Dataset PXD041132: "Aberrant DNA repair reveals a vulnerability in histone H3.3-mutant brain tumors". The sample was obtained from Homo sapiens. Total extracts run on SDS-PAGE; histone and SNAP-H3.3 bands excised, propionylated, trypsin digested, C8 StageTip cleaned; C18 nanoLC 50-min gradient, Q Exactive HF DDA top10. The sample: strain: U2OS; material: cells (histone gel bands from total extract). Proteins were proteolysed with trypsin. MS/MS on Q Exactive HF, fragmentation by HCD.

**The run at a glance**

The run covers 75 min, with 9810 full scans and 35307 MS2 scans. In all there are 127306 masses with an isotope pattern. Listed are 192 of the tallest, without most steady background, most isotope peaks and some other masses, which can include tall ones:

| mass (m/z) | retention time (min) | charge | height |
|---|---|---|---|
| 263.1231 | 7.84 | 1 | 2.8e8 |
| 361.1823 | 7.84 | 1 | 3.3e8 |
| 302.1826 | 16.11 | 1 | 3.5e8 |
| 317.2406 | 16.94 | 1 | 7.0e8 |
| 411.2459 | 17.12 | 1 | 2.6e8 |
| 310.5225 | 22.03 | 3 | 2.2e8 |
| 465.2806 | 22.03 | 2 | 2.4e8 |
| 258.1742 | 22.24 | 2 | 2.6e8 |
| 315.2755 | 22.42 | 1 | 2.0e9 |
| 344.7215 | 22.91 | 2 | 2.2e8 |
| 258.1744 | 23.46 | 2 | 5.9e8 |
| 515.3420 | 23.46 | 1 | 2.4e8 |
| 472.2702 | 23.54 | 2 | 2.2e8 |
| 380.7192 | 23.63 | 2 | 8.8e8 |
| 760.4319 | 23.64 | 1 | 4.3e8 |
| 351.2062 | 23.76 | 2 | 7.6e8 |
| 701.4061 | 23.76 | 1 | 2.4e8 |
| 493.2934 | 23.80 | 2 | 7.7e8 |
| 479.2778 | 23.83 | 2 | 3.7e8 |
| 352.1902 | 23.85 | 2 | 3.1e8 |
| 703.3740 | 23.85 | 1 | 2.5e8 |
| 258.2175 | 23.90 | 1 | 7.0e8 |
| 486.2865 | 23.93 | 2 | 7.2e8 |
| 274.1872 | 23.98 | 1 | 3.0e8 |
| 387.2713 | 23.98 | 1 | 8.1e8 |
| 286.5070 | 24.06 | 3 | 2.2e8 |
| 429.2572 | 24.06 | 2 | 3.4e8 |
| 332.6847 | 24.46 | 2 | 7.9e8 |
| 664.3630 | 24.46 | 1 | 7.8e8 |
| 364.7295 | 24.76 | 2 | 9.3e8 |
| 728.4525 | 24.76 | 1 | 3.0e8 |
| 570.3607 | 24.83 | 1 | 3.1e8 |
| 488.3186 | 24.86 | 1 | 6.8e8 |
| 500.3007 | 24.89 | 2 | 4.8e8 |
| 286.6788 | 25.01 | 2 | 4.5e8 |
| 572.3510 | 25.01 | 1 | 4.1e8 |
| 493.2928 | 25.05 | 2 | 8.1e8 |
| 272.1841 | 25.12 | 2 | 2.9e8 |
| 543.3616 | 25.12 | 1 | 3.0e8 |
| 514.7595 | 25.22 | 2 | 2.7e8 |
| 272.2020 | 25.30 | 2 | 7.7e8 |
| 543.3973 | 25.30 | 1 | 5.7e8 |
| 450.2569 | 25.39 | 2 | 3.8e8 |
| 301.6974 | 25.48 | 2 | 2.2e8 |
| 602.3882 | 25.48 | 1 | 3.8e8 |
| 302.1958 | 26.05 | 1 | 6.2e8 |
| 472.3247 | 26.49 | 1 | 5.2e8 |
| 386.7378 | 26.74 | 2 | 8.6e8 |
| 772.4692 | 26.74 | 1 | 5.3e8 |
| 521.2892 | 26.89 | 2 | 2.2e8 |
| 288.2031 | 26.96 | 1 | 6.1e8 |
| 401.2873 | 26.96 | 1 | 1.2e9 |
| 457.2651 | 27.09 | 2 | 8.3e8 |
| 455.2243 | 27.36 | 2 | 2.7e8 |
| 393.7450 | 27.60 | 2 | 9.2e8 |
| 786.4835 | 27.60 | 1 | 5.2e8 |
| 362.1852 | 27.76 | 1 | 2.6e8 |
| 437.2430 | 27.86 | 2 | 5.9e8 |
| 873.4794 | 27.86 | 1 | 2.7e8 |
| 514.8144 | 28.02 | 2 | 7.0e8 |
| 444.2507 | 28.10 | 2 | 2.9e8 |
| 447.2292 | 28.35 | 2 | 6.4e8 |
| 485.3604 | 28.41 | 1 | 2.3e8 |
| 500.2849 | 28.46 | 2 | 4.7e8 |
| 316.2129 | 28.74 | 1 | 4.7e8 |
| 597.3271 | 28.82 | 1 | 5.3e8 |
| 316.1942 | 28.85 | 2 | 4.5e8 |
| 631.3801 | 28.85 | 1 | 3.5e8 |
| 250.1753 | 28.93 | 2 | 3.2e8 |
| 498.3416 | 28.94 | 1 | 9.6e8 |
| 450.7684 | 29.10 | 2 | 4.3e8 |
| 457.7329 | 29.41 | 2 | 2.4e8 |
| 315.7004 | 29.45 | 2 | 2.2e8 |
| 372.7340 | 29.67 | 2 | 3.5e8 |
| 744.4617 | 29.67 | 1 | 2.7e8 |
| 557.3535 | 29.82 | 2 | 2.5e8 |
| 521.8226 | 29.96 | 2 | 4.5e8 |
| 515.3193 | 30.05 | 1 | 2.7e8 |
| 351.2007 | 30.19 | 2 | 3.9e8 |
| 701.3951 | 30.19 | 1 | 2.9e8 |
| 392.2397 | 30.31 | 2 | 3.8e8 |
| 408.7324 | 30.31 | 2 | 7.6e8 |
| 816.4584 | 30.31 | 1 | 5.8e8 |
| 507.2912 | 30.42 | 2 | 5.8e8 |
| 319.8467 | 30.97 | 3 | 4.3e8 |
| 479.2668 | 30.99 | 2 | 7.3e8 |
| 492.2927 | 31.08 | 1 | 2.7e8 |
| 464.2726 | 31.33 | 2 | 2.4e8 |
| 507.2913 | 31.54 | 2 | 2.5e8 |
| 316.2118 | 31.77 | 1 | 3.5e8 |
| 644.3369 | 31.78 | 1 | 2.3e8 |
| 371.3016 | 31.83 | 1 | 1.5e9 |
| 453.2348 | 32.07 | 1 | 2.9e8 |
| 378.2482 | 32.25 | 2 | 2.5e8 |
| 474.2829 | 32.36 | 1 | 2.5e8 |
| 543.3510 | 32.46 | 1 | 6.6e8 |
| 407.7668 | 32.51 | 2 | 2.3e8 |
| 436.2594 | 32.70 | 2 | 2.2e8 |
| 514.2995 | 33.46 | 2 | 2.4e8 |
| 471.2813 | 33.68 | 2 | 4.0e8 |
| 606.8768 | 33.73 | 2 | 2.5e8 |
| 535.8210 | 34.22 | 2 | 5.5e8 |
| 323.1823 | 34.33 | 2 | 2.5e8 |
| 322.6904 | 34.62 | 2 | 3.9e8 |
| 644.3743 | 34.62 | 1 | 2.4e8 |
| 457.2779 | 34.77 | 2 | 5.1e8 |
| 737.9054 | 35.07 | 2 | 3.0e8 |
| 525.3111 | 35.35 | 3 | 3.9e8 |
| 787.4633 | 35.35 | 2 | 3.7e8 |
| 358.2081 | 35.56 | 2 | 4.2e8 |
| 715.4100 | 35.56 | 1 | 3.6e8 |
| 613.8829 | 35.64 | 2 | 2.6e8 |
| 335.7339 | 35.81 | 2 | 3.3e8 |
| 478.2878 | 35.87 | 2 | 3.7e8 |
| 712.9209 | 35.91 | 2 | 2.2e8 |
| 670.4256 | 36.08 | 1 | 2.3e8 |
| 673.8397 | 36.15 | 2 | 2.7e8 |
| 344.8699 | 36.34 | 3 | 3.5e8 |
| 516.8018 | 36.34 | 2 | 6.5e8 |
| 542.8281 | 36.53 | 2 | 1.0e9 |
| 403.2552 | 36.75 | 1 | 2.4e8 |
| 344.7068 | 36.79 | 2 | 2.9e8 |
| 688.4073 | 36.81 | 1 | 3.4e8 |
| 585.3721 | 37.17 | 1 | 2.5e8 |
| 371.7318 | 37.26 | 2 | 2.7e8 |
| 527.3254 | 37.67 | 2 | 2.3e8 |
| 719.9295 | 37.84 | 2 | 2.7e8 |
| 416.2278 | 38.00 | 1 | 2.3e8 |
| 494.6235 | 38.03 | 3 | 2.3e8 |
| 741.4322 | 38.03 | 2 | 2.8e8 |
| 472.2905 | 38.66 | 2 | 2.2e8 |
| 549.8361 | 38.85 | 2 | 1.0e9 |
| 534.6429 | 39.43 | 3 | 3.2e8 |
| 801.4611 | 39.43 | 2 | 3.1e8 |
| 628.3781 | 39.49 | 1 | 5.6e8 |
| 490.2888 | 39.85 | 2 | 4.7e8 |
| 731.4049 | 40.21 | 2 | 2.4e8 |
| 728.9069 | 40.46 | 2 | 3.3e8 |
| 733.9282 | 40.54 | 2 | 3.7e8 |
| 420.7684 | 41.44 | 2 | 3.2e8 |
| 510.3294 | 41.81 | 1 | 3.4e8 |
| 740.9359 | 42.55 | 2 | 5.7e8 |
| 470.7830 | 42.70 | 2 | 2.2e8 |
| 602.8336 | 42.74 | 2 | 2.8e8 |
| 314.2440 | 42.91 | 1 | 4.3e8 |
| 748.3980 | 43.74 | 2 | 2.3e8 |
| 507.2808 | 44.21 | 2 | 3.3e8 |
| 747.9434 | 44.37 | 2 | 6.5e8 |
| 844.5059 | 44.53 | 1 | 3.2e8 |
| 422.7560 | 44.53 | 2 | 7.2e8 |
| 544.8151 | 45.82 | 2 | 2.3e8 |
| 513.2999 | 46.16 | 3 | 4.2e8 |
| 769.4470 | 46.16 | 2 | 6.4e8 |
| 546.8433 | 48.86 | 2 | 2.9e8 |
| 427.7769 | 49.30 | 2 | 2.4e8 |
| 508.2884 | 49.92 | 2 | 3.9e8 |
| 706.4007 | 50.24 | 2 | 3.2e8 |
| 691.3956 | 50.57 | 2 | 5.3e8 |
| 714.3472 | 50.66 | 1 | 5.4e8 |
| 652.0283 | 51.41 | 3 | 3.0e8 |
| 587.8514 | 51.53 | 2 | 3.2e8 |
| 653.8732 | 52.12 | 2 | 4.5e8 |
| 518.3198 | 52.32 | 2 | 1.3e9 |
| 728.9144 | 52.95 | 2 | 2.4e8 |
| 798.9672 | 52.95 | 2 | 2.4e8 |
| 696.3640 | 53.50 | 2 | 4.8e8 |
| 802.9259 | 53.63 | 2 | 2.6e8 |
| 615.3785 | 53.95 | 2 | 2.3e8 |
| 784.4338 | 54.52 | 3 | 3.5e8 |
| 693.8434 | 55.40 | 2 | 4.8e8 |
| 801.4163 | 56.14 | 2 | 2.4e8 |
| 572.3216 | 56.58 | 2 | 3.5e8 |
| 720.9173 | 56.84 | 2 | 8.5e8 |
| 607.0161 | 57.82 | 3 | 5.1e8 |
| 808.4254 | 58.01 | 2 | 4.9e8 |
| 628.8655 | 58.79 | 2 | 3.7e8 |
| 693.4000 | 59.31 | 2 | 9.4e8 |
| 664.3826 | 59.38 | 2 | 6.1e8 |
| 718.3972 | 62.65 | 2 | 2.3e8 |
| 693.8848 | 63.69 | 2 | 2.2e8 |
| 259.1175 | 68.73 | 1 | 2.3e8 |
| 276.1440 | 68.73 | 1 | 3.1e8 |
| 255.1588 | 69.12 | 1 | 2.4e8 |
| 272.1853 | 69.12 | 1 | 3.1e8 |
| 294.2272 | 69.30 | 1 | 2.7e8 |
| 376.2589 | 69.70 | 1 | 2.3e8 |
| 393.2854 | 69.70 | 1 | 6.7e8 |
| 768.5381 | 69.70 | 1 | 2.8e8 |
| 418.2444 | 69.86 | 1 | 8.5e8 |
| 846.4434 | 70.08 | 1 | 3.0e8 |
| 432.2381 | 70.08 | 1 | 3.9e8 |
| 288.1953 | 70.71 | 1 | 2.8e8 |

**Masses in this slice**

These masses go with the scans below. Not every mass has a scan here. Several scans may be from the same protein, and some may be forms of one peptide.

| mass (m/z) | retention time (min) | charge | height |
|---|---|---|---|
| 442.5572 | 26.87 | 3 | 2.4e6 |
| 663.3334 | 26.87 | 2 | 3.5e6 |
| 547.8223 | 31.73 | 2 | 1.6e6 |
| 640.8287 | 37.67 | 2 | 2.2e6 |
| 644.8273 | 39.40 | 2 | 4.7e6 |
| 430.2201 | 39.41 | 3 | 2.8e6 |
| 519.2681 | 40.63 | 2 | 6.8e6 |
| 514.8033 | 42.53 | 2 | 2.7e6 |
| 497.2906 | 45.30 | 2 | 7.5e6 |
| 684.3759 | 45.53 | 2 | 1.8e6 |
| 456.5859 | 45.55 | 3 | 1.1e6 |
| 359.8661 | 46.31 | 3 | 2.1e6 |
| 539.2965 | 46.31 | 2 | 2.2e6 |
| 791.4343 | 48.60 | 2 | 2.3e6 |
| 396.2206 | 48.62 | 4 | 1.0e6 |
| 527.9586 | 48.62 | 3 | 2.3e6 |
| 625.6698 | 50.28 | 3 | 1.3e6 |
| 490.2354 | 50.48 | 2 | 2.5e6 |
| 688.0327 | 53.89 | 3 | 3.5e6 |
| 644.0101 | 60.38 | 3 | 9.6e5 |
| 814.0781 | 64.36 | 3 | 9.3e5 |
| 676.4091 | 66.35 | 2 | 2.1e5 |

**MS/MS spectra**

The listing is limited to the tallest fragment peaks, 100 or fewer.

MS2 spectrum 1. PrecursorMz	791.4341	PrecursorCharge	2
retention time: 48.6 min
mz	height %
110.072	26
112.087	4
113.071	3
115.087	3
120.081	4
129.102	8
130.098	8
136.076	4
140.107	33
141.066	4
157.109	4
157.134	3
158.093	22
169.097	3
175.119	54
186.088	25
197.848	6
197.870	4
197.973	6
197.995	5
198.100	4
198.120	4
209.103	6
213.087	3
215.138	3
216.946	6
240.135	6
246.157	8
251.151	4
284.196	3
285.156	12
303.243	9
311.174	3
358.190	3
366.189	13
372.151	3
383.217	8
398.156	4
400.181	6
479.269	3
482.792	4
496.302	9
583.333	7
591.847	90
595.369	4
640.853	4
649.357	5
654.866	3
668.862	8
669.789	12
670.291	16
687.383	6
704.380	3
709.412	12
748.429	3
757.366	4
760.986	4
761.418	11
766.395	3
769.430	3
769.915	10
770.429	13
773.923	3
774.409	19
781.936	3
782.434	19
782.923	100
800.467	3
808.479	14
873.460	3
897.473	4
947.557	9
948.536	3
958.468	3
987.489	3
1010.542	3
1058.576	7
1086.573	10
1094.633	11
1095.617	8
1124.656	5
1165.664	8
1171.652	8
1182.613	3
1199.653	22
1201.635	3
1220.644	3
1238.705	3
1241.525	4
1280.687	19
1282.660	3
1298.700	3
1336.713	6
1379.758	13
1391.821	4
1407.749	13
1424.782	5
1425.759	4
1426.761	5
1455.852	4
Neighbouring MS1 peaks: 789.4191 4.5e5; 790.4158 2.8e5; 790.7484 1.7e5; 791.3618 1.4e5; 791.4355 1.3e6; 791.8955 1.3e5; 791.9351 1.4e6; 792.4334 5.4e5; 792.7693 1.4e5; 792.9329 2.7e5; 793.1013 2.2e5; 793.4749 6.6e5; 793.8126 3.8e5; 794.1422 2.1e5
Best match: NAVDAFRVNVIHAR (0.99)
Matched peaks: 110.072 (immonium H), 112.087 (immonium R-NH3), 120.081 (immonium F), 157.109 (y(1)-H2O+), 158.093 (a(2)+), 175.119 (y(1)+), 186.088 (b(2)+), 209.103 (int. HA), 246.157 (y(2)+), 251.151 (int. IH), 285.156 (b(3)+), 366.189 (y(3)-NH3+), 383.217 (y(3)+), 400.181 (b(4)+), 479.269 (y(4)-NH3+), 482.792 (y(8)++), 496.302 (y(4)+), 583.333 (y(10)-NH3++), 591.847 (y(10)++), 595.369 (y(5)+), 640.853 (y(11)-NH3++), 649.357 (y(11)++), 668.862 (b(12)++), 704.380 (b(13)++), 709.412 (y(6)+), 757.366 (b(7)-NH3+), 782.434 (parent-H2O++), 782.923 (parent-NH3++), 808.479 (y(7)+), 873.460 (b(8)+), 947.557 (y(8)-NH3+), 1058.576 (a(10)+), 1086.573 (b(10)+), 1094.633 (y(9)-NH3+), 1165.664 (y(10)-NH3+), 1199.653 (b(11)+), 1280.687 (y(11)-NH3+), 1336.713 (b(12)+), 1379.758 (y(12)-NH3+), 1407.749 (b(13)+)

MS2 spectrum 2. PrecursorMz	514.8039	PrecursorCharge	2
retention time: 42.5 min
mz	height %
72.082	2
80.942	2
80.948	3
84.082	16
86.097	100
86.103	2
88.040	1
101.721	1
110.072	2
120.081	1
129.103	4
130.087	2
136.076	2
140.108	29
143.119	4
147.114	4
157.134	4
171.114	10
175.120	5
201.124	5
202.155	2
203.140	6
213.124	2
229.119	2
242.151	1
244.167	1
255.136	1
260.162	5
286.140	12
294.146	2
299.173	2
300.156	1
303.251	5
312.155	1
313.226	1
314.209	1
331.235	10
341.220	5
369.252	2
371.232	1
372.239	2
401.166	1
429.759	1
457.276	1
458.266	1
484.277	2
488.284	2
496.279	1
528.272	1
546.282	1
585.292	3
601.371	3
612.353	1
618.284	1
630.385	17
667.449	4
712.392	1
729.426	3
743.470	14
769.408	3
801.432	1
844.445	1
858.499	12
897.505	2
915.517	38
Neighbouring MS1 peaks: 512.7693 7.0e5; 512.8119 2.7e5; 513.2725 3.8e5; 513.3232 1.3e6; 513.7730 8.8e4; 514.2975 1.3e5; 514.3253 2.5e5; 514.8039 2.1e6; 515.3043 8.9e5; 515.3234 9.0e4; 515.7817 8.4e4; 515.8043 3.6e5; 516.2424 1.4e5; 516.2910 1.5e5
Best match: IGDLDK[Propionyl]K[Propionyl]K (0.85) / none of these (0.15)
Matched peaks: 84.082 (immonium K-NH3), 86.097 (immonium L/I), 88.040 (immonium D), 129.103 (y(1)-H2O+), 130.087 (y(1)-NH3+), 143.119 (a(2)+), 147.114 (y(1)+), 171.114 (b(2)+), 201.124 (int. DL-CO), 229.119 (int. DL), 286.140 (b(3)+), 300.156 (int. DK[Propionyl]), 313.226 (y(2)-H2O+), 314.209 (y(2)-NH3+), 331.235 (y(2)+), 369.252 (int. K[Propionyl]K[Propionyl]), 372.239 (y(5)++), 401.166 (int. GDLD), 458.266 (y(7)++), 484.277 (int. DK[Propionyl]K[Propionyl]), 528.272 (int. DLDK[Propionyl]), 630.385 (y(4)+), 743.470 (y(5)+), 858.499 (y(6)+), 897.505 (y(7)-H2O+), 915.517 (y(7)+)

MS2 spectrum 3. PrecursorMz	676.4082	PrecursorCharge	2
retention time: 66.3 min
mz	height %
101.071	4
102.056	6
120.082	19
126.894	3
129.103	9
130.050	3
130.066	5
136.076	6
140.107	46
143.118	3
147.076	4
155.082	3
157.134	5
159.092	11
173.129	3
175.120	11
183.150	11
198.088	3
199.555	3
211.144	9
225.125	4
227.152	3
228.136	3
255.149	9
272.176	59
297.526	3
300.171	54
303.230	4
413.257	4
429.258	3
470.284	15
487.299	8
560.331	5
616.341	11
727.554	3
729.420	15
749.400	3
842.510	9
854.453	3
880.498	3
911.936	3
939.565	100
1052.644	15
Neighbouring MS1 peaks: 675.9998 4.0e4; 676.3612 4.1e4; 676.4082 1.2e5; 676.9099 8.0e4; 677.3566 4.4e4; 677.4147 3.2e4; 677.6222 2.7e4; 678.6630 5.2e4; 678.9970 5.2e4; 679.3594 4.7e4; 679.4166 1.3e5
Best match: WLIPLLEGK[Propionyl]AR (0.85) / none of these (0.15)
Matched peaks: 102.056 (immonium E), 159.092 (immonium W), 175.120 (y(1)+), 183.150 (int. IP-CO), 211.144 (int. IP), 272.176 (a(2)+), 300.171 (b(2)+), 413.257 (b(3)+), 470.284 (y(8)++), 487.299 (y(4)+), 616.341 (y(5)+), 729.420 (y(6)+), 842.510 (y(7)+), 939.565 (y(8)+), 1052.644 (y(9)+)

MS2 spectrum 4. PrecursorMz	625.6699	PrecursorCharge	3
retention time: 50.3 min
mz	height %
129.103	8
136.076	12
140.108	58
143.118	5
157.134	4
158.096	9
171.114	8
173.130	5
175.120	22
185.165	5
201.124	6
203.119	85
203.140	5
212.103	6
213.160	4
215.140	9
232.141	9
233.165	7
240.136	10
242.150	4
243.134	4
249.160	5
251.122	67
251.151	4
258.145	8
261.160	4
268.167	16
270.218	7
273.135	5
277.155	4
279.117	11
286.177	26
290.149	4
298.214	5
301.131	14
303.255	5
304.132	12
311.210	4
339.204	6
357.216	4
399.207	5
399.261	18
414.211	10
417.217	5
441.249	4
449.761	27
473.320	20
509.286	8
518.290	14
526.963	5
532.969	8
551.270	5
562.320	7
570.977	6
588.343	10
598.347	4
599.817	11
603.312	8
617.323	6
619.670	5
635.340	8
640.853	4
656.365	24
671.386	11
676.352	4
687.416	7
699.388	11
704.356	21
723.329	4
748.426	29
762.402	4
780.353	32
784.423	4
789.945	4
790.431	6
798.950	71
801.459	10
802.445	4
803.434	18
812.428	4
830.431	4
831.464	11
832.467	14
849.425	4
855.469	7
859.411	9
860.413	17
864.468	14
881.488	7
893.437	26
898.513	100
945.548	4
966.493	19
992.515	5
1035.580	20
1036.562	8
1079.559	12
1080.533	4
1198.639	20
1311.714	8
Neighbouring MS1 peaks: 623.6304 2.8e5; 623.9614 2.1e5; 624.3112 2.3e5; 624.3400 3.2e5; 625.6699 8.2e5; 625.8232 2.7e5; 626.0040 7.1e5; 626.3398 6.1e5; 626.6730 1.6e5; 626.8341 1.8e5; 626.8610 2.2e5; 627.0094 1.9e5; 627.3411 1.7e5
Best match: FMTK[Propionyl]IYHPNVDKLGR (0.90)
Matched peaks: 136.076 (immonium Y), 143.118 (int. LG-CO), 171.114 (int. LG), 175.120 (y(1)+), 212.103 (int. PN), 232.141 (y(2)+), 249.160 (int. IY-CO), 251.122 (a(2)+), 268.167 (int. TK[Propionyl]-H2O), 270.218 (int. K[Propionyl]I-CO), 273.135 (int. YH-CO), 277.155 (int. IY), 279.117 (b(2)+), 286.177 (int. TK[Propionyl]), 298.214 (int. K[Propionyl]I), 301.131 (int. YH), 357.216 (int. DKL), 399.207 (int. MTK[Propionyl]-H2O), 399.261 (int. TK[Propionyl]I), 417.217 (int. MTK[Propionyl]), 441.249 (y(8)-NH3++), 449.761 (y(8)++), 473.320 (y(4)+), 509.286 (y(9)-H2O++), 518.290 (y(9)++), 532.969 (y(13)+++), 588.343 (y(5)+), 599.817 (y(10)++), 619.670 (parent-H2O+++), 656.365 (y(11)++), 687.416 (y(6)+), 748.426 (y(12)++), 789.945 (y(13)-H2O++), 790.431 (y(13)-NH3++), 798.950 (y(13)++), 801.459 (y(7)+), 855.469 (y(14)-H2O++), 864.468 (y(14)++), 881.488 (y(8)-NH3+), 898.513 (y(8)+), 1035.580 (y(9)+), 1198.639 (y(10)+), 1311.714 (y(11)+)

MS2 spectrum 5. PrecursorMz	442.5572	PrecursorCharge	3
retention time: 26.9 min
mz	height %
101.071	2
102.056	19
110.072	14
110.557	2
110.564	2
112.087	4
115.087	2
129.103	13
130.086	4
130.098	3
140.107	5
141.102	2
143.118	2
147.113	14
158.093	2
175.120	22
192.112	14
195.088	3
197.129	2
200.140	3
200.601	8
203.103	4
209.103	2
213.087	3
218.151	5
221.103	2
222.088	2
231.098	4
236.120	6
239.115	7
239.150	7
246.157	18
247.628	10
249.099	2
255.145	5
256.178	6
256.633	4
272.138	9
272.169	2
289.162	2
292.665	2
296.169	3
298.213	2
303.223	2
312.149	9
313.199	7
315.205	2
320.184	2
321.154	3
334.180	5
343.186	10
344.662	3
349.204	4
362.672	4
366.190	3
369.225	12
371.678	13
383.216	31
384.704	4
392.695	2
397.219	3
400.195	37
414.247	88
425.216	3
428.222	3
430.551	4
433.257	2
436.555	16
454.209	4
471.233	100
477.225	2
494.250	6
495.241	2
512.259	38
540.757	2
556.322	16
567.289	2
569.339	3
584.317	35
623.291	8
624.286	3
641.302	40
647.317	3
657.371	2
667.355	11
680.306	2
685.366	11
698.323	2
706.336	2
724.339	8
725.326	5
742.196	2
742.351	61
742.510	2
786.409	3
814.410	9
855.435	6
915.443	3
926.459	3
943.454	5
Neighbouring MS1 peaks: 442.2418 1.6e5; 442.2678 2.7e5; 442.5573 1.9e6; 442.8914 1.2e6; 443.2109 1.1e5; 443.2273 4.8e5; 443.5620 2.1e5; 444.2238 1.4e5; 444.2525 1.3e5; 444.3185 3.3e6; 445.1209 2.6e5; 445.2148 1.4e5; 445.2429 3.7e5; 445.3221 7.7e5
Best match: RDQALTEEHAR (0.99)
Matched peaks: 101.071 (immonium Q), 102.056 (immonium E), 110.072 (immonium H), 112.087 (immonium R-NH3), 158.093 (y(1)-NH3+), 175.120 (y(1)+), 192.112 (y(3)++), 200.601 (b(3)++), 203.103 (int. TE-CO), 209.103 (int. HA), 213.087 (int. TE-H2O), 231.098 (int. TE), 236.120 (b(4)++), 246.157 (y(2)+), 247.628 (y(4)-H2O++), 256.633 (y(4)++), 272.138 (b(2)+), 292.665 (b(5)++), 312.149 (y(5)-H2O++), 321.154 (y(5)++), 334.180 (b(6)-H2O++), 343.186 (b(6)++), 362.672 (y(6)-H2O++), 366.190 (y(3)-NH3+), 371.678 (y(6)++), 383.216 (y(3)+), 400.195 (b(3)+), 428.222 (y(7)++), 436.555 (parent-H2O+++), 454.209 (b(4)-NH3+), 471.233 (b(4)+), 494.250 (y(4)-H2O+), 512.259 (y(4)+), 540.757 (b(9)++), 556.322 (a(5)+), 567.289 (b(5)-NH3+), 584.317 (b(5)+), 623.291 (y(5)-H2O+), 641.302 (y(5)+), 657.371 (a(6)+), 667.355 (b(6)-H2O+), 685.366 (b(6)+), 724.339 (y(6)-H2O+), 725.326 (y(6)-NH3+), 742.351 (y(6)+), 786.409 (a(7)+), 814.410 (b(7)+), 855.435 (y(7)+), 943.454 (b(8)+)

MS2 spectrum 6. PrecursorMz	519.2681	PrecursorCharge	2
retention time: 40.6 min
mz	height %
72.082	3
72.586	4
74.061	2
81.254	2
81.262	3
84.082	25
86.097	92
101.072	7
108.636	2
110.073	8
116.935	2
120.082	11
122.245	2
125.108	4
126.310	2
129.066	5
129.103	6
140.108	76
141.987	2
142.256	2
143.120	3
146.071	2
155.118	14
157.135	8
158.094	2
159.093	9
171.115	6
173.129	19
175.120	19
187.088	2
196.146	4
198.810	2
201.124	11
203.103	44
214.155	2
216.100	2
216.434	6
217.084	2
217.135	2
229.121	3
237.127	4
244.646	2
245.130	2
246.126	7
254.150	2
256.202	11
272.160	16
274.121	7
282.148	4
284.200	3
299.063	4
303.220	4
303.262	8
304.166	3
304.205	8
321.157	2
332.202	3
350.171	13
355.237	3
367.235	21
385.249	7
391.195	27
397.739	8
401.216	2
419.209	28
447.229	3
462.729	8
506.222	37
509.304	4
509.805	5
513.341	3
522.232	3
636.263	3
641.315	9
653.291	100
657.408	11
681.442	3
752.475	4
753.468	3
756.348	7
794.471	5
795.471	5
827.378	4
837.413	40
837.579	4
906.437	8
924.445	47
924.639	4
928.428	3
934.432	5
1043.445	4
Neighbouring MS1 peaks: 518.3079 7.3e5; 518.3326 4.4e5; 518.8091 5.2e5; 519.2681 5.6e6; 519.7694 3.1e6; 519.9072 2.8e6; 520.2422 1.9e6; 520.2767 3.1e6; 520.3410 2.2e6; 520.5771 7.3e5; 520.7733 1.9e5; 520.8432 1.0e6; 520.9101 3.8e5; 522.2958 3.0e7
Best match: LSK[Propionyl]FDSER (0.90)
Matched peaks: 86.097 (immonium L/I), 120.082 (immonium F), 158.094 (y(1)-NH3+), 173.129 (a(2)+), 175.120 (y(1)+), 201.124 (b(2)+), 217.084 (int. SE), 254.150 (int. SK[Propionyl]-H2O), 272.160 (int. SK[Propionyl]), 304.166 (y(2)+), 367.235 (b(3)-H2O+), 385.249 (b(3)+), 391.195 (y(3)+), 419.209 (y(6)++), 447.229 (int. K[Propionyl]FD), 462.729 (y(7)++), 506.222 (y(4)+), 636.263 (y(5)-NH3+), 653.291 (y(5)+), 837.413 (y(6)+), 906.437 (y(7)-H2O+), 924.445 (y(7)+)

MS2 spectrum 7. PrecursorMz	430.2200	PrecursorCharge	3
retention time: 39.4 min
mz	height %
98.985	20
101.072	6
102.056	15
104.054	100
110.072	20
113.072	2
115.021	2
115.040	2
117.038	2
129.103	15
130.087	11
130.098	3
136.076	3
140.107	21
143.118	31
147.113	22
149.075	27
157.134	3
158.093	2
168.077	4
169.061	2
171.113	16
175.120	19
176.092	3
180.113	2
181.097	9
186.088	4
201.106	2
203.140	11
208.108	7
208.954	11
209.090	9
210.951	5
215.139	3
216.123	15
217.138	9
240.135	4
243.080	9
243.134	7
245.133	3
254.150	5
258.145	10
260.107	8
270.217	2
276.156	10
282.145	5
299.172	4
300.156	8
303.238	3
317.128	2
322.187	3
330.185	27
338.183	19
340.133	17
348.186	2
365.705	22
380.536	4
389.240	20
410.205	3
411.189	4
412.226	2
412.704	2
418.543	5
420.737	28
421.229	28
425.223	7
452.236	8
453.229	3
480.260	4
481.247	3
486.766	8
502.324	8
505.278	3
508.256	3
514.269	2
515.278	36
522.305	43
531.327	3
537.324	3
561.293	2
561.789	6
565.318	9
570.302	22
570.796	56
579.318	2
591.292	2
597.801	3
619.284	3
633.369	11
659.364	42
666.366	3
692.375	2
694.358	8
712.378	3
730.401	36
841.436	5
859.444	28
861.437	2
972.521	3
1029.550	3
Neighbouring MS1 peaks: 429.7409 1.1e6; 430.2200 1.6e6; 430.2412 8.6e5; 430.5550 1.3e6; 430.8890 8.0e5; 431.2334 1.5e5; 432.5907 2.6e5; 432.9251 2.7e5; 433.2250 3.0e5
Best match: MQGLEAHK[Propionyl]YR (0.90)
Matched peaks: 101.072 (immonium Q), 102.056 (immonium E), 104.054 (immonium M), 110.072 (immonium H), 136.076 (immonium Y), 143.118 (int. GL-CO), 158.093 (y(1)-NH3+), 171.113 (int. GL), 175.120 (y(1)+), 186.088 (int. QG), 215.139 (int. LE-CO), 243.080 (b(2)-NH3+), 243.134 (int. LE), 260.107 (b(2)+), 282.145 (int. GLE-H2O), 299.172 (int. QGL), 300.156 (int. GLE), 317.128 (b(3)+), 322.187 (int. HK[Propionyl]), 330.185 (y(4)++), 338.183 (y(2)+), 365.705 (y(5)++), 486.766 (y(7)++), 505.278 (y(3)-NH3+), 515.278 (y(8)++), 522.305 (y(3)+), 570.302 (y(9)-H2O++), 570.796 (y(9)-NH3++), 659.364 (y(4)+), 730.401 (y(5)+), 841.436 (y(6)-H2O+), 859.444 (y(6)+), 972.521 (y(7)+), 1029.550 (y(8)+)

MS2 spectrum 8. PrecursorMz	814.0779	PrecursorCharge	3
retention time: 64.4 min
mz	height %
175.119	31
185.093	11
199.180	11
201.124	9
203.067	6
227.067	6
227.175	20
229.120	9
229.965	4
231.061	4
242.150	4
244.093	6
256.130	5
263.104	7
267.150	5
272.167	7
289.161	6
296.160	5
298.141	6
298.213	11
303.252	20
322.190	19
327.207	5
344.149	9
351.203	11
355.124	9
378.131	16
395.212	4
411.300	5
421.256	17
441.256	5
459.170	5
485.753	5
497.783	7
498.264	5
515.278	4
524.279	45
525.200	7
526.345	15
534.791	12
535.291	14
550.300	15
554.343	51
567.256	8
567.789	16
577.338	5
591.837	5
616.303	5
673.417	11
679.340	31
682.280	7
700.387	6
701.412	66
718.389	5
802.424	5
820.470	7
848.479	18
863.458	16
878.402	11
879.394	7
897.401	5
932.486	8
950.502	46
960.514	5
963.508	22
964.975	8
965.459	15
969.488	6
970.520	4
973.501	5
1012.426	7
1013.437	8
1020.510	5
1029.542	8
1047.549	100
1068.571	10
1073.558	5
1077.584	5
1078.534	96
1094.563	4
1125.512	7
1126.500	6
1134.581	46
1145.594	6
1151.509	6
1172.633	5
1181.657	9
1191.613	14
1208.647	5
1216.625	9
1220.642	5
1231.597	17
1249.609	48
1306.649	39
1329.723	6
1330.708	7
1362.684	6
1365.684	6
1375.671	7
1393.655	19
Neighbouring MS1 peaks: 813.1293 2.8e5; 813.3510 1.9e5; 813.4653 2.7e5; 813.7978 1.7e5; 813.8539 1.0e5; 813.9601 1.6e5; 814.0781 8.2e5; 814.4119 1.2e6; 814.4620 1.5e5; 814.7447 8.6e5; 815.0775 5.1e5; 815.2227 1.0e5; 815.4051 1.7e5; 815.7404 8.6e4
Best match: RGIGGIFFDDLDSPSK[Propionyl]EEVFR (0.90)
Matched peaks: 175.119 (y(1)+), 185.093 (int. SP), 201.124 (int. DL-CO), 203.067 (int. DS), 229.120 (int. DL), 231.061 (int. DD), 263.104 (int. FD), 322.190 (y(2)+), 378.131 (int. FDD), 421.256 (y(3)+), 441.256 (b(5)+), 459.170 (int. DDLD), 515.278 (y(8)-H2O++), 524.279 (y(8)++), 525.200 (int. FFDD), 526.345 (a(6)+), 550.300 (y(4)+), 554.343 (b(6)+), 567.789 (y(9)++), 616.303 (y(10)-H2O++), 673.417 (a(7)+), 679.340 (y(5)+), 701.412 (b(7)+), 848.479 (b(8)+), 863.458 (y(6)+), 932.486 (y(7)-H2O+), 950.502 (y(7)+), 963.508 (b(9)+), 1029.542 (y(8)-H2O+), 1047.549 (y(8)+), 1078.534 (b(10)+), 1134.581 (y(9)+), 1191.613 (b(11)+), 1231.597 (y(10)-H2O+), 1249.609 (y(10)+), 1306.649 (b(12)+), 1362.684 (y(11)+), 1375.671 (b(13)-H2O+)

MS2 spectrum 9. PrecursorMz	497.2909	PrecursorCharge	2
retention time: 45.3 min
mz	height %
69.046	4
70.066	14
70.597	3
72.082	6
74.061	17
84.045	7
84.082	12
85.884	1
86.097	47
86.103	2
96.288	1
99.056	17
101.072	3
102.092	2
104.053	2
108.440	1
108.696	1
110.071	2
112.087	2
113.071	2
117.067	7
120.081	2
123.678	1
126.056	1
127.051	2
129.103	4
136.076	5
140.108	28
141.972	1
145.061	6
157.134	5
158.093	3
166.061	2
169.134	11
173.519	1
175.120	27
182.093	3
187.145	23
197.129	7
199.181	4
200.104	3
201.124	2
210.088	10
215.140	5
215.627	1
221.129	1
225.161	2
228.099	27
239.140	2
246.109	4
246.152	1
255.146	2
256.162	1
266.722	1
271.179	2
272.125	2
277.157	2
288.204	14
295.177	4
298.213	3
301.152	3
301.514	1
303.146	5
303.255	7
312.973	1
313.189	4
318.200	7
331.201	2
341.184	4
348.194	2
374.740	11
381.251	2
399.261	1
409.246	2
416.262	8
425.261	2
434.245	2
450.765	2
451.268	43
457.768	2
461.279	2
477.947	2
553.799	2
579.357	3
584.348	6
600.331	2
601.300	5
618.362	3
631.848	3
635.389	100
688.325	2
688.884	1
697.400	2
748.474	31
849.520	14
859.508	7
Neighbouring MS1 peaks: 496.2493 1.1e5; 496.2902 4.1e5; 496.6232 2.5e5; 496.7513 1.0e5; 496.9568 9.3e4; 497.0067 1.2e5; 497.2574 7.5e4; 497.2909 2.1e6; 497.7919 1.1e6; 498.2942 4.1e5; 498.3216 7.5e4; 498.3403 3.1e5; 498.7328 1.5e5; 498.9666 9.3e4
Best match: GSTIK[Propionyl]YLR (0.90)
Matched peaks: 74.061 (immonium T), 86.097 (immonium L/I), 112.087 (immonium R-NH3), 117.067 (a(2)+), 127.051 (b(2)-H2O+), 136.076 (immonium Y), 145.061 (b(2)+), 158.093 (y(1)-NH3+), 175.120 (y(1)+), 187.145 (int. TI-CO), 197.129 (int. TI-H2O), 215.140 (int. TI), 228.099 (b(3)-H2O+), 246.109 (b(3)+), 271.179 (y(2)-NH3+), 277.157 (int. YL), 288.204 (y(2)+), 298.213 (int. IK[Propionyl]), 318.200 (y(4)++), 341.184 (b(4)-H2O+), 348.194 (int. K[Propionyl]Y), 374.740 (y(5)++), 381.251 (int. TIK[Propionyl]-H2O), 399.261 (int. TIK[Propionyl]), 416.262 (y(6)-H2O++), 425.261 (y(6)++), 434.245 (y(3)-NH3+), 451.268 (y(3)+), 461.279 (int. IK[Propionyl]Y), 618.362 (y(4)-NH3+), 635.389 (y(4)+), 748.474 (y(5)+), 849.520 (y(6)+)

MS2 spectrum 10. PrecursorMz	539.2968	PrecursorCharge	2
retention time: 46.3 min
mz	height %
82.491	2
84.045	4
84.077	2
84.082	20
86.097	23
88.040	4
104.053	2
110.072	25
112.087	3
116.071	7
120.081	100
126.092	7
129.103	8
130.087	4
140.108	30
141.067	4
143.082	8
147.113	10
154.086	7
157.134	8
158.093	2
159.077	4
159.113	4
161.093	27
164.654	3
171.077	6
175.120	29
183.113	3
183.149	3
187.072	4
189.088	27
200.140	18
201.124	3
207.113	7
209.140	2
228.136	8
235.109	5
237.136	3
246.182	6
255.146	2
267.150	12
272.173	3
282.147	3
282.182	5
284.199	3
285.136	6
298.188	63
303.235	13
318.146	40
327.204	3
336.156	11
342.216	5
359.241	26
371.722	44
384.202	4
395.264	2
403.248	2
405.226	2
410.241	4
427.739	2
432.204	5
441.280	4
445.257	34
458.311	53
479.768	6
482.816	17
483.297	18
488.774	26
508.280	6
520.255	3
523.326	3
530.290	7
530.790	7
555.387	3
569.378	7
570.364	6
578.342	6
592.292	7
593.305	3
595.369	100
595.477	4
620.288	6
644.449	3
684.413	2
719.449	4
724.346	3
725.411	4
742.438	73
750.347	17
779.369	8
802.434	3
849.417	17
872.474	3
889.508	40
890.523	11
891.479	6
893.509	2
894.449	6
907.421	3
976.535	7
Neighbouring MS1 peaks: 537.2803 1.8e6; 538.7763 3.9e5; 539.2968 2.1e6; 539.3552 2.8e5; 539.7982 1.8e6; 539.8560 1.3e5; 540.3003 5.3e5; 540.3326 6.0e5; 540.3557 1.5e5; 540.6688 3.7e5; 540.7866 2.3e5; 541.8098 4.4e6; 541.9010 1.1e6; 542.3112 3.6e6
Best match: TSFFHVK[Propionyl]R (0.90)
Matched peaks: 110.072 (immonium H), 112.087 (immonium R-NH3), 120.081 (immonium F), 158.093 (y(1)-NH3+), 161.093 (a(2)+), 171.077 (b(2)-H2O+), 175.120 (y(1)+), 189.088 (b(2)+), 207.113 (int. SF-CO), 209.140 (int. HV-CO), 235.109 (int. SF), 237.136 (int. HV), 284.199 (int. VK[Propionyl]), 285.136 (int. FH), 298.188 (y(4)++), 318.146 (b(3)-H2O+), 336.156 (b(3)+), 342.216 (y(2)-NH3+), 359.241 (y(2)+), 371.722 (y(5)++), 384.202 (int. FHV), 432.204 (int. FFH), 441.280 (y(3)-NH3+), 445.257 (y(6)++), 458.311 (y(3)+), 479.768 (y(7)-H2O++), 488.774 (y(7)++), 530.290 (parent-H2O++), 530.790 (parent-H2O++ 13C), 578.342 (y(4)-NH3+), 592.292 (a(5)+), 595.369 (y(4)+), 620.288 (b(5)+), 725.411 (y(5)-NH3+), 742.438 (y(5)+), 872.474 (y(6)-NH3+), 889.508 (y(6)+), 976.535 (y(7)+)

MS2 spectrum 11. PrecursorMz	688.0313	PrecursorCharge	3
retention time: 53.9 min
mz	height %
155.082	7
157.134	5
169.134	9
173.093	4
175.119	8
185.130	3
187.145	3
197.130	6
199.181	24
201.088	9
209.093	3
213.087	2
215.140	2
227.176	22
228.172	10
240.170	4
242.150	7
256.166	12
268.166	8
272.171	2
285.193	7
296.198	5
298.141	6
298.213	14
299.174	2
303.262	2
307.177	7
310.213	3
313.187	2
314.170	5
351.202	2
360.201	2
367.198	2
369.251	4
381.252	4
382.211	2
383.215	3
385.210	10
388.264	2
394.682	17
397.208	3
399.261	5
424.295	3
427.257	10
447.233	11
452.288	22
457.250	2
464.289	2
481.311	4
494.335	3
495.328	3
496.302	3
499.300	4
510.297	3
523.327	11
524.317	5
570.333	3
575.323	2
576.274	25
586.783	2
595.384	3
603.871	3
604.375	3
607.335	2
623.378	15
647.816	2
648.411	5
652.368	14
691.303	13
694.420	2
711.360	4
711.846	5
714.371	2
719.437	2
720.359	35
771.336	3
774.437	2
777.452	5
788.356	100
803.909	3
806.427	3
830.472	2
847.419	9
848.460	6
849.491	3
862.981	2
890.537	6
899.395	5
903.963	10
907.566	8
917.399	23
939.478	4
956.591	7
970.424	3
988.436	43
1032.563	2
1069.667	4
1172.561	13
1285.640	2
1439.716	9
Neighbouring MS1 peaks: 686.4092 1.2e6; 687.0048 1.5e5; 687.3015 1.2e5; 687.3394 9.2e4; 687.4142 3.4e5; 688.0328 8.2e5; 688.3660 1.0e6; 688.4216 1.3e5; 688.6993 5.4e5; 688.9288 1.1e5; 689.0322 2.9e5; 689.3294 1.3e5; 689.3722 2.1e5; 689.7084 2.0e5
Best match: LLAEPVPGIK[Propionyl]AEPDESNAR (0.90)
Matched peaks: 155.082 (int. PG), 157.134 (int. LA-CO), 169.134 (int. PV-CO), 173.093 (int. AE-CO), 175.119 (y(1)+), 185.130 (int. LA), 197.130 (int. PV), 199.181 (a(2)+), 201.088 (int. AE), 213.087 (int. PD), 227.176 (b(2)+), 228.172 (int. K[Propionyl]A-CO), 256.166 (int. K[Propionyl]A), 268.166 (int. PGI), 298.141 (int. AEP), 298.213 (b(3)+), 314.170 (int. LAE), 351.202 (int. PVPG), 360.201 (y(3)+), 367.198 (int. K[Propionyl]AE-H2O), 369.251 (int. IK[Propionyl]A), 385.210 (int. K[Propionyl]AE), 394.682 (y(7)++), 397.208 (int. AEPV), 399.261 (a(4)+), 427.257 (b(4)+), 447.233 (y(4)+), 452.288 (int. PGIK[Propionyl]), 464.289 (int. PVPGI), 523.327 (int. PGIK[Propionyl]A), 576.274 (y(5)+), 586.783 (y(10)++), 595.384 (a(6)+), 623.378 (b(6)+), 648.411 (int. PVPGIK[Propionyl]), 652.368 (int. PGIK[Propionyl]AE), 691.303 (y(6)+), 711.360 (y(13)-H2O++), 711.846 (y(13)-NH3++), 720.359 (y(13)++), 771.336 (y(7)-NH3+), 777.452 (b(8)+), 788.356 (y(7)+), 890.537 (b(9)+), 899.395 (y(8)-H2O+), 917.399 (y(8)+), 970.424 (y(9)-H2O+), 988.436 (y(9)+), 1172.561 (y(10)+), 1285.640 (y(11)+), 1439.716 (y(13)+)

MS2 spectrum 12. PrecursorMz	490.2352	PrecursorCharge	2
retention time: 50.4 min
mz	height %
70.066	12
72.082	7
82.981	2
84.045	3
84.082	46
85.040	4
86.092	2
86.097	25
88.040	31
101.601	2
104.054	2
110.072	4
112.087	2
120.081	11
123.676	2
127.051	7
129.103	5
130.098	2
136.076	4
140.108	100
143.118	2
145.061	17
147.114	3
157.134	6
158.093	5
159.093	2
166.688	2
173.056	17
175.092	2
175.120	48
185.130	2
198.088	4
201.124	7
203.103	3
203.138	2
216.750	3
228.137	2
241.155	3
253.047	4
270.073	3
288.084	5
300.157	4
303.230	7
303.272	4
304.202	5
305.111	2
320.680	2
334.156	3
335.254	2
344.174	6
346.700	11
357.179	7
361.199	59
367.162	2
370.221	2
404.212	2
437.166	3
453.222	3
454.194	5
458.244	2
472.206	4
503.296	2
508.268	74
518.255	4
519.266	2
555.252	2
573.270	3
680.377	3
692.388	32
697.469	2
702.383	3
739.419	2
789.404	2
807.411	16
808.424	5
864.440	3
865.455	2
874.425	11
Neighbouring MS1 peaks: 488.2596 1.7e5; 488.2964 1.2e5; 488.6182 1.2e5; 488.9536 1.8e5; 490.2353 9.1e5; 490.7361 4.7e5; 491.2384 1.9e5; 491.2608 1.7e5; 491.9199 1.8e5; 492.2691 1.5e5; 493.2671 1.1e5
Best match: DGDK[Propionyl]FWR (0.90)
Matched peaks: 88.040 (a(1)+), 112.087 (immonium R-NH3), 120.081 (immonium F), 145.061 (a(2)+), 158.093 (y(1)-NH3+), 159.093 (immonium W), 173.056 (b(2)+), 175.120 (y(1)+), 270.073 (b(3)-H2O+), 288.084 (b(3)+), 300.157 (int. DK[Propionyl]), 334.156 (int. FW), 344.174 (y(2)-NH3+), 346.700 (y(4)++), 357.179 (int. GDK[Propionyl]), 361.199 (y(2)+), 404.212 (y(5)++), 454.194 (b(4)-H2O+), 472.206 (b(4)+), 508.268 (y(3)+), 692.388 (y(4)+), 789.404 (y(5)-H2O+), 807.411 (y(5)+), 864.440 (y(6)+)

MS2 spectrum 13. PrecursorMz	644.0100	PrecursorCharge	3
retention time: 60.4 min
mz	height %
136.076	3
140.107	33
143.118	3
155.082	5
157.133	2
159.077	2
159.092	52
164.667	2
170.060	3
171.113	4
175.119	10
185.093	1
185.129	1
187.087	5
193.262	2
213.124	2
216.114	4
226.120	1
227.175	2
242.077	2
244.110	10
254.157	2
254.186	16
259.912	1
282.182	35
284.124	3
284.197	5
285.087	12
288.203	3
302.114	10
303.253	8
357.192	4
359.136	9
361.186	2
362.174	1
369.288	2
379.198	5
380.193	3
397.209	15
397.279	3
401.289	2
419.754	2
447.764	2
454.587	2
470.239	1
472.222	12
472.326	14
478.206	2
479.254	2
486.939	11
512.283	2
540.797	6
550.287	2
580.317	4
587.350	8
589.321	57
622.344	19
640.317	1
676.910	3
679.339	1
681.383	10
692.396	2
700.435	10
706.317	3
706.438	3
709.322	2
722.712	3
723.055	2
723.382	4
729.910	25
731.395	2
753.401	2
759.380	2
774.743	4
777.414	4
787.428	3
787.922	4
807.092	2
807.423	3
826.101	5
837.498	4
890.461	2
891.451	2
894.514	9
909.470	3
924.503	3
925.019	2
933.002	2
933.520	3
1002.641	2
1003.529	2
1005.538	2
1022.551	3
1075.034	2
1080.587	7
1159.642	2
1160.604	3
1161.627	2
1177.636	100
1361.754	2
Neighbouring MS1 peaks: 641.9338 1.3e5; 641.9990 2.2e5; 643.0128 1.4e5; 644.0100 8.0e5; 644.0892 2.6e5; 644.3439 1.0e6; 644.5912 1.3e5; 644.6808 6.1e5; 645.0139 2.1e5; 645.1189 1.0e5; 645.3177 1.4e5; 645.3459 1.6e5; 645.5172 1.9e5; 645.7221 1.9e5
Best match: LGWDPK[Propionyl]PGEGHLDALLR (0.90)
Matched peaks: 143.118 (a(2)+), 155.082 (int. PG), 157.133 (int. AL-CO), 159.092 (immonium W), 171.113 (b(2)+), 175.119 (y(1)+), 185.129 (int. AL), 216.114 (int. GW-CO), 227.175 (int. LL), 244.110 (int. GW), 254.186 (int. PK[Propionyl]-CO), 282.182 (int. PK[Propionyl]), 284.124 (int. PGE), 288.203 (y(2)+), 302.114 (int. WD), 357.192 (b(3)+), 359.136 (int. GWD), 397.209 (int. DPK[Propionyl]), 401.289 (y(3)+), 447.764 (y(8)++), 472.222 (b(4)+), 472.326 (y(4)+), 478.206 (int. PGEGH), 512.283 (y(9)++), 540.797 (y(10)++), 580.317 (y(11)-H2O++), 587.350 (y(5)+), 589.321 (y(11)++), 681.383 (y(12)++), 700.435 (y(6)+), 729.910 (y(13)++), 753.401 (b(6)+), 787.428 (y(14)++), 787.922 (y(14)++ 13C), 837.498 (y(7)+), 894.514 (y(8)+), 1005.538 (y(9)-H2O+), 1080.587 (y(10)+), 1159.642 (y(11)-H2O+), 1160.604 (y(11)-NH3+), 1177.636 (y(11)+), 1361.754 (y(12)+)

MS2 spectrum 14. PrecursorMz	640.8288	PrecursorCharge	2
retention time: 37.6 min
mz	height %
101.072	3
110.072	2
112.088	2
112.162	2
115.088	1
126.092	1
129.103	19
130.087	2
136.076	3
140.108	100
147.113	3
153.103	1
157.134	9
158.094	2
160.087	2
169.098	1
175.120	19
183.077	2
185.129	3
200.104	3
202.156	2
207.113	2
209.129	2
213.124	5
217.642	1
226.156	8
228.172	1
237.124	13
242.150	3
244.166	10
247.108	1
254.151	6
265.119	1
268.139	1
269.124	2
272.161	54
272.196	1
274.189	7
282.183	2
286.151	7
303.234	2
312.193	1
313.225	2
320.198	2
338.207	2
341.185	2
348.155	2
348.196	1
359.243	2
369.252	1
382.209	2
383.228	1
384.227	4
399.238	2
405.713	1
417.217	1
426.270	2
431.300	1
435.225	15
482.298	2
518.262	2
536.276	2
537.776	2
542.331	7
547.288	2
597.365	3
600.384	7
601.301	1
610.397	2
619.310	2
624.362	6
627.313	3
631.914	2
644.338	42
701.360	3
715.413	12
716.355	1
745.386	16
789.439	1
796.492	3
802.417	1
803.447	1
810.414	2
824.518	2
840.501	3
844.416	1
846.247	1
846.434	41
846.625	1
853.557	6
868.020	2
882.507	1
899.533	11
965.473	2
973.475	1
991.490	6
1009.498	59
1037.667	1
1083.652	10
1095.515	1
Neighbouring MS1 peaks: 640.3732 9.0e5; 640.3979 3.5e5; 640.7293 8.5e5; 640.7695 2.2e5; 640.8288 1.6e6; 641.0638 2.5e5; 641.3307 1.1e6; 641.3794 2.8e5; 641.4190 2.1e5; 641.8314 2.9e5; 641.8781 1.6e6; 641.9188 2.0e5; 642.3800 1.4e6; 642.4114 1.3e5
Best match: SK[Propionyl]YTTPSGEVR (0.90)
Matched peaks: 112.088 (immonium R-NH3), 136.076 (immonium Y), 158.094 (y(1)-NH3+), 175.120 (y(1)+), 237.124 (int. YT-CO), 244.166 (a(2)+), 247.108 (int. YT-H2O), 254.151 (b(2)-H2O+), 265.119 (int. YT), 272.161 (b(2)+), 274.189 (y(2)+), 320.198 (int. K[Propionyl]Y-CO), 348.196 (int. K[Propionyl]Y), 417.217 (b(3)-H2O+), 435.225 (b(3)+), 518.262 (b(4)-H2O+), 536.276 (b(4)+), 547.288 (y(5)+), 619.310 (b(5)-H2O+), 627.313 (y(6)-NH3+), 644.338 (y(6)+), 745.386 (y(7)+), 846.434 (y(8)+), 991.490 (y(9)-H2O+), 1009.498 (y(9)+)

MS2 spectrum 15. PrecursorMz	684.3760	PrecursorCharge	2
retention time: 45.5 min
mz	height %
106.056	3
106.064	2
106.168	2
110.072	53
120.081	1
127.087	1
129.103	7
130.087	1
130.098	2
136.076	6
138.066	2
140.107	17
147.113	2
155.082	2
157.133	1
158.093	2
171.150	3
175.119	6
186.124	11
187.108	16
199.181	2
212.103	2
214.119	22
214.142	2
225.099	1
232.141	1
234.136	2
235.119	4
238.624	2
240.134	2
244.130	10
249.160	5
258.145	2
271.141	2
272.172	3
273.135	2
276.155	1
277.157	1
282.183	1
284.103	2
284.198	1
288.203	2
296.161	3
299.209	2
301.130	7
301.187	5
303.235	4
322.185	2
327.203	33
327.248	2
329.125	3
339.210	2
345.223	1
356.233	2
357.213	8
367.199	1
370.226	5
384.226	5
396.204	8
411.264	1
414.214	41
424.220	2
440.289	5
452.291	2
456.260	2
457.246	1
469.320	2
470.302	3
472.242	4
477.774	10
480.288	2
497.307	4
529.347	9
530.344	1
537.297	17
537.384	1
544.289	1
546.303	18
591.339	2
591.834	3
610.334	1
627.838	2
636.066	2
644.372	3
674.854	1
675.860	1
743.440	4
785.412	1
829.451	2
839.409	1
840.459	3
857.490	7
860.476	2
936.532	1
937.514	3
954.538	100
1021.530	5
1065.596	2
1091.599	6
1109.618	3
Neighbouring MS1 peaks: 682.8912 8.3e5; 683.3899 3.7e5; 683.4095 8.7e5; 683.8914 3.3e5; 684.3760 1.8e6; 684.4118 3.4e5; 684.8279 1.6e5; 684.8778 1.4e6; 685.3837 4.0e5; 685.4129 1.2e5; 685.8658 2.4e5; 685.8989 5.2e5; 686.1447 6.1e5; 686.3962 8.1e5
Best match: IYHPNVDK[Propionyl]LGR (0.90)
Matched peaks: 110.072 (immonium H), 136.076 (immonium Y), 158.093 (y(1)-NH3+), 175.119 (y(1)+), 186.124 (int. NV-CO), 212.103 (int. PN), 214.119 (int. NV), 232.141 (y(2)+), 235.119 (int. HP), 249.160 (a(2)+), 273.135 (int. YH-CO), 277.157 (b(2)+), 301.130 (int. YH), 345.223 (y(3)+), 396.204 (b(3)-H2O+), 414.214 (b(3)+), 477.774 (y(8)++), 529.347 (y(4)+), 537.297 (y(9)-H2O++), 546.303 (y(9)++), 627.838 (y(10)++), 644.372 (y(5)+), 675.860 (parent-NH3++), 743.440 (y(6)+), 839.409 (b(7)+), 840.459 (y(7)-NH3+), 857.490 (y(7)+), 936.532 (y(8)-H2O+), 937.514 (y(8)-NH3+), 954.538 (y(8)+), 1091.599 (y(9)+)

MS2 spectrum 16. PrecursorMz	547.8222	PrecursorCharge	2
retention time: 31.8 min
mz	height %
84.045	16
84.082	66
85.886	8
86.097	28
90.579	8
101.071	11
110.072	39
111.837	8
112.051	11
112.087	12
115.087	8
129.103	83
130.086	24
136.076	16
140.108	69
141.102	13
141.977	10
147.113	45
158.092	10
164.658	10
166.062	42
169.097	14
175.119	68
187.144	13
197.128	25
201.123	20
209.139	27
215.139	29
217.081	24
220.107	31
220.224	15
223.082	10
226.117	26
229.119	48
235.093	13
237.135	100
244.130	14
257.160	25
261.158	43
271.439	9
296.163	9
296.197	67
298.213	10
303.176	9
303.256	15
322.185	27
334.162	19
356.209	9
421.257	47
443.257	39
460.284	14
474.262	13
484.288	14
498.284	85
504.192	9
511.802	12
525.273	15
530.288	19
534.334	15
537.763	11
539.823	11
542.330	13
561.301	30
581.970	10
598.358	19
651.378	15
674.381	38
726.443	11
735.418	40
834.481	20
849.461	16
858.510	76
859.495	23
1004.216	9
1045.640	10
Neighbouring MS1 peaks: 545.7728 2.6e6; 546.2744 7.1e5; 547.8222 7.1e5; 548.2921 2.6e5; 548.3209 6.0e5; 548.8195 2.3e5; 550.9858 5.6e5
Best match: VHK[Propionyl]ISNVNK (0.90)
Matched peaks: 84.082 (immonium K-NH3), 86.097 (immonium L/I), 110.072 (immonium H), 129.103 (y(1)-H2O+), 130.086 (y(1)-NH3+), 147.113 (y(1)+), 209.139 (a(2)+), 237.135 (b(2)+), 244.130 (y(2)-NH3+), 261.158 (y(2)+), 421.257 (b(3)+), 474.262 (y(4)+), 498.284 (y(8)++), 534.334 (b(4)+), 561.301 (y(5)+), 674.381 (y(6)+), 735.418 (b(6)+), 834.481 (b(7)+), 858.510 (y(7)+)

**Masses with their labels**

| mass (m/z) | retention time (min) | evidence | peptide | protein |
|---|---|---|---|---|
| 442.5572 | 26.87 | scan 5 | RDQALTEEHAR | ACTN1 |
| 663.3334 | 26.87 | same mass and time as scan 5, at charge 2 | RDQALTEEHAR | ACTN1 |
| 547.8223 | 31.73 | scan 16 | VHK[Propionyl]ISNVNK | ACTN1 |
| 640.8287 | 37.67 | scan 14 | SK[Propionyl]YTTPSGEVR | NPEPPS (or a close relative) |
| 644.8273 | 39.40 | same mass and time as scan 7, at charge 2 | MQGLEAHK[Propionyl]YR | SLC25A1 |
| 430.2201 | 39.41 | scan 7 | MQGLEAHK[Propionyl]YR | SLC25A1 |
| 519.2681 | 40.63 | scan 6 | LSK[Propionyl]FDSER | AP2M1 |
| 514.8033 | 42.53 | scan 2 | IGDLDK[Propionyl]K[Propionyl]K | GABARAP |
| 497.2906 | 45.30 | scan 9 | GSTIK[Propionyl]YLR | LSM4 |
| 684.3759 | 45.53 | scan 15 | IYHPNVDK[Propionyl]LGR | UBE2N |
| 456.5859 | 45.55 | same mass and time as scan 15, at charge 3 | IYHPNVDK[Propionyl]LGR | UBE2N |
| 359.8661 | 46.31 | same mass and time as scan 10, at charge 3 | TSFFHVK[Propionyl]R | AP2M1 |
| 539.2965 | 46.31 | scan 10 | TSFFHVK[Propionyl]R | AP2M1 |
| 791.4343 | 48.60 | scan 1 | NAVDAFRVNVIHAR | AP2M1 |
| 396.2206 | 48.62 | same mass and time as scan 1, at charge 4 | NAVDAFRVNVIHAR | AP2M1 |
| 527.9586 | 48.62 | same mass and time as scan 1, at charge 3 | NAVDAFRVNVIHAR | AP2M1 |
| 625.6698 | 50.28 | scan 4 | FMTK[Propionyl]IYHPNVDKLGR | UBE2N |
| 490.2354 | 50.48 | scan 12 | DGDK[Propionyl]FWR | LSM4 |
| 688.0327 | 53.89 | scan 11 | LLAEPVPGIK[Propionyl]AEPDESNAR | UBE2N (or a close relative) |
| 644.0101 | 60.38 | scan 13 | LGWDPK[Propionyl]PGEGHLDALLR | NPEPPS |
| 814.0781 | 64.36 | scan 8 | RGIGGIFFDDLDSPSK[Propionyl]EEVFR | CPOX |
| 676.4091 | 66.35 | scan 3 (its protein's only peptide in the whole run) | WLIPLLEGK[Propionyl]AR | ACAD10 (rests on one peptide) |

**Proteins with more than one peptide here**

- Scans 1, 6 and 10: 3 peptides of AP-2 complex subunit mu (AP2M1, Q96CW1). These scans cover residues 27-40, 53-60 and 254-261 of its 435 residues.
- Scans 4, 11 and 15: 3 peptides of Ubiquitin-conjugating enzyme E2 N (UBE2N, P61088). These scans cover residues 15-33 and 71-85 of its 152 residues. 1 of the peptides could also come from a close relative.
- Scans 5 and 16: 2 peptides of Alpha-actinin-1 (ACTN1, P12814). These scans cover residues 87-95 and 614-624 of its 892 residues.
- Scans 9 and 12: 2 peptides of U6 snRNA-associated Sm-like protein LSm4 (LSM4, Q9Y4Z0). These scans cover residues 49-55 and 63-70 of its 139 residues.
- Scans 13 and 14: 2 peptides of Puromycin-sensitive aminopeptidase (NPEPPS, P55786). These scans cover residues 162-172 and 690-706 of its 919 residues. 1 of the peptides could also come from a close relative.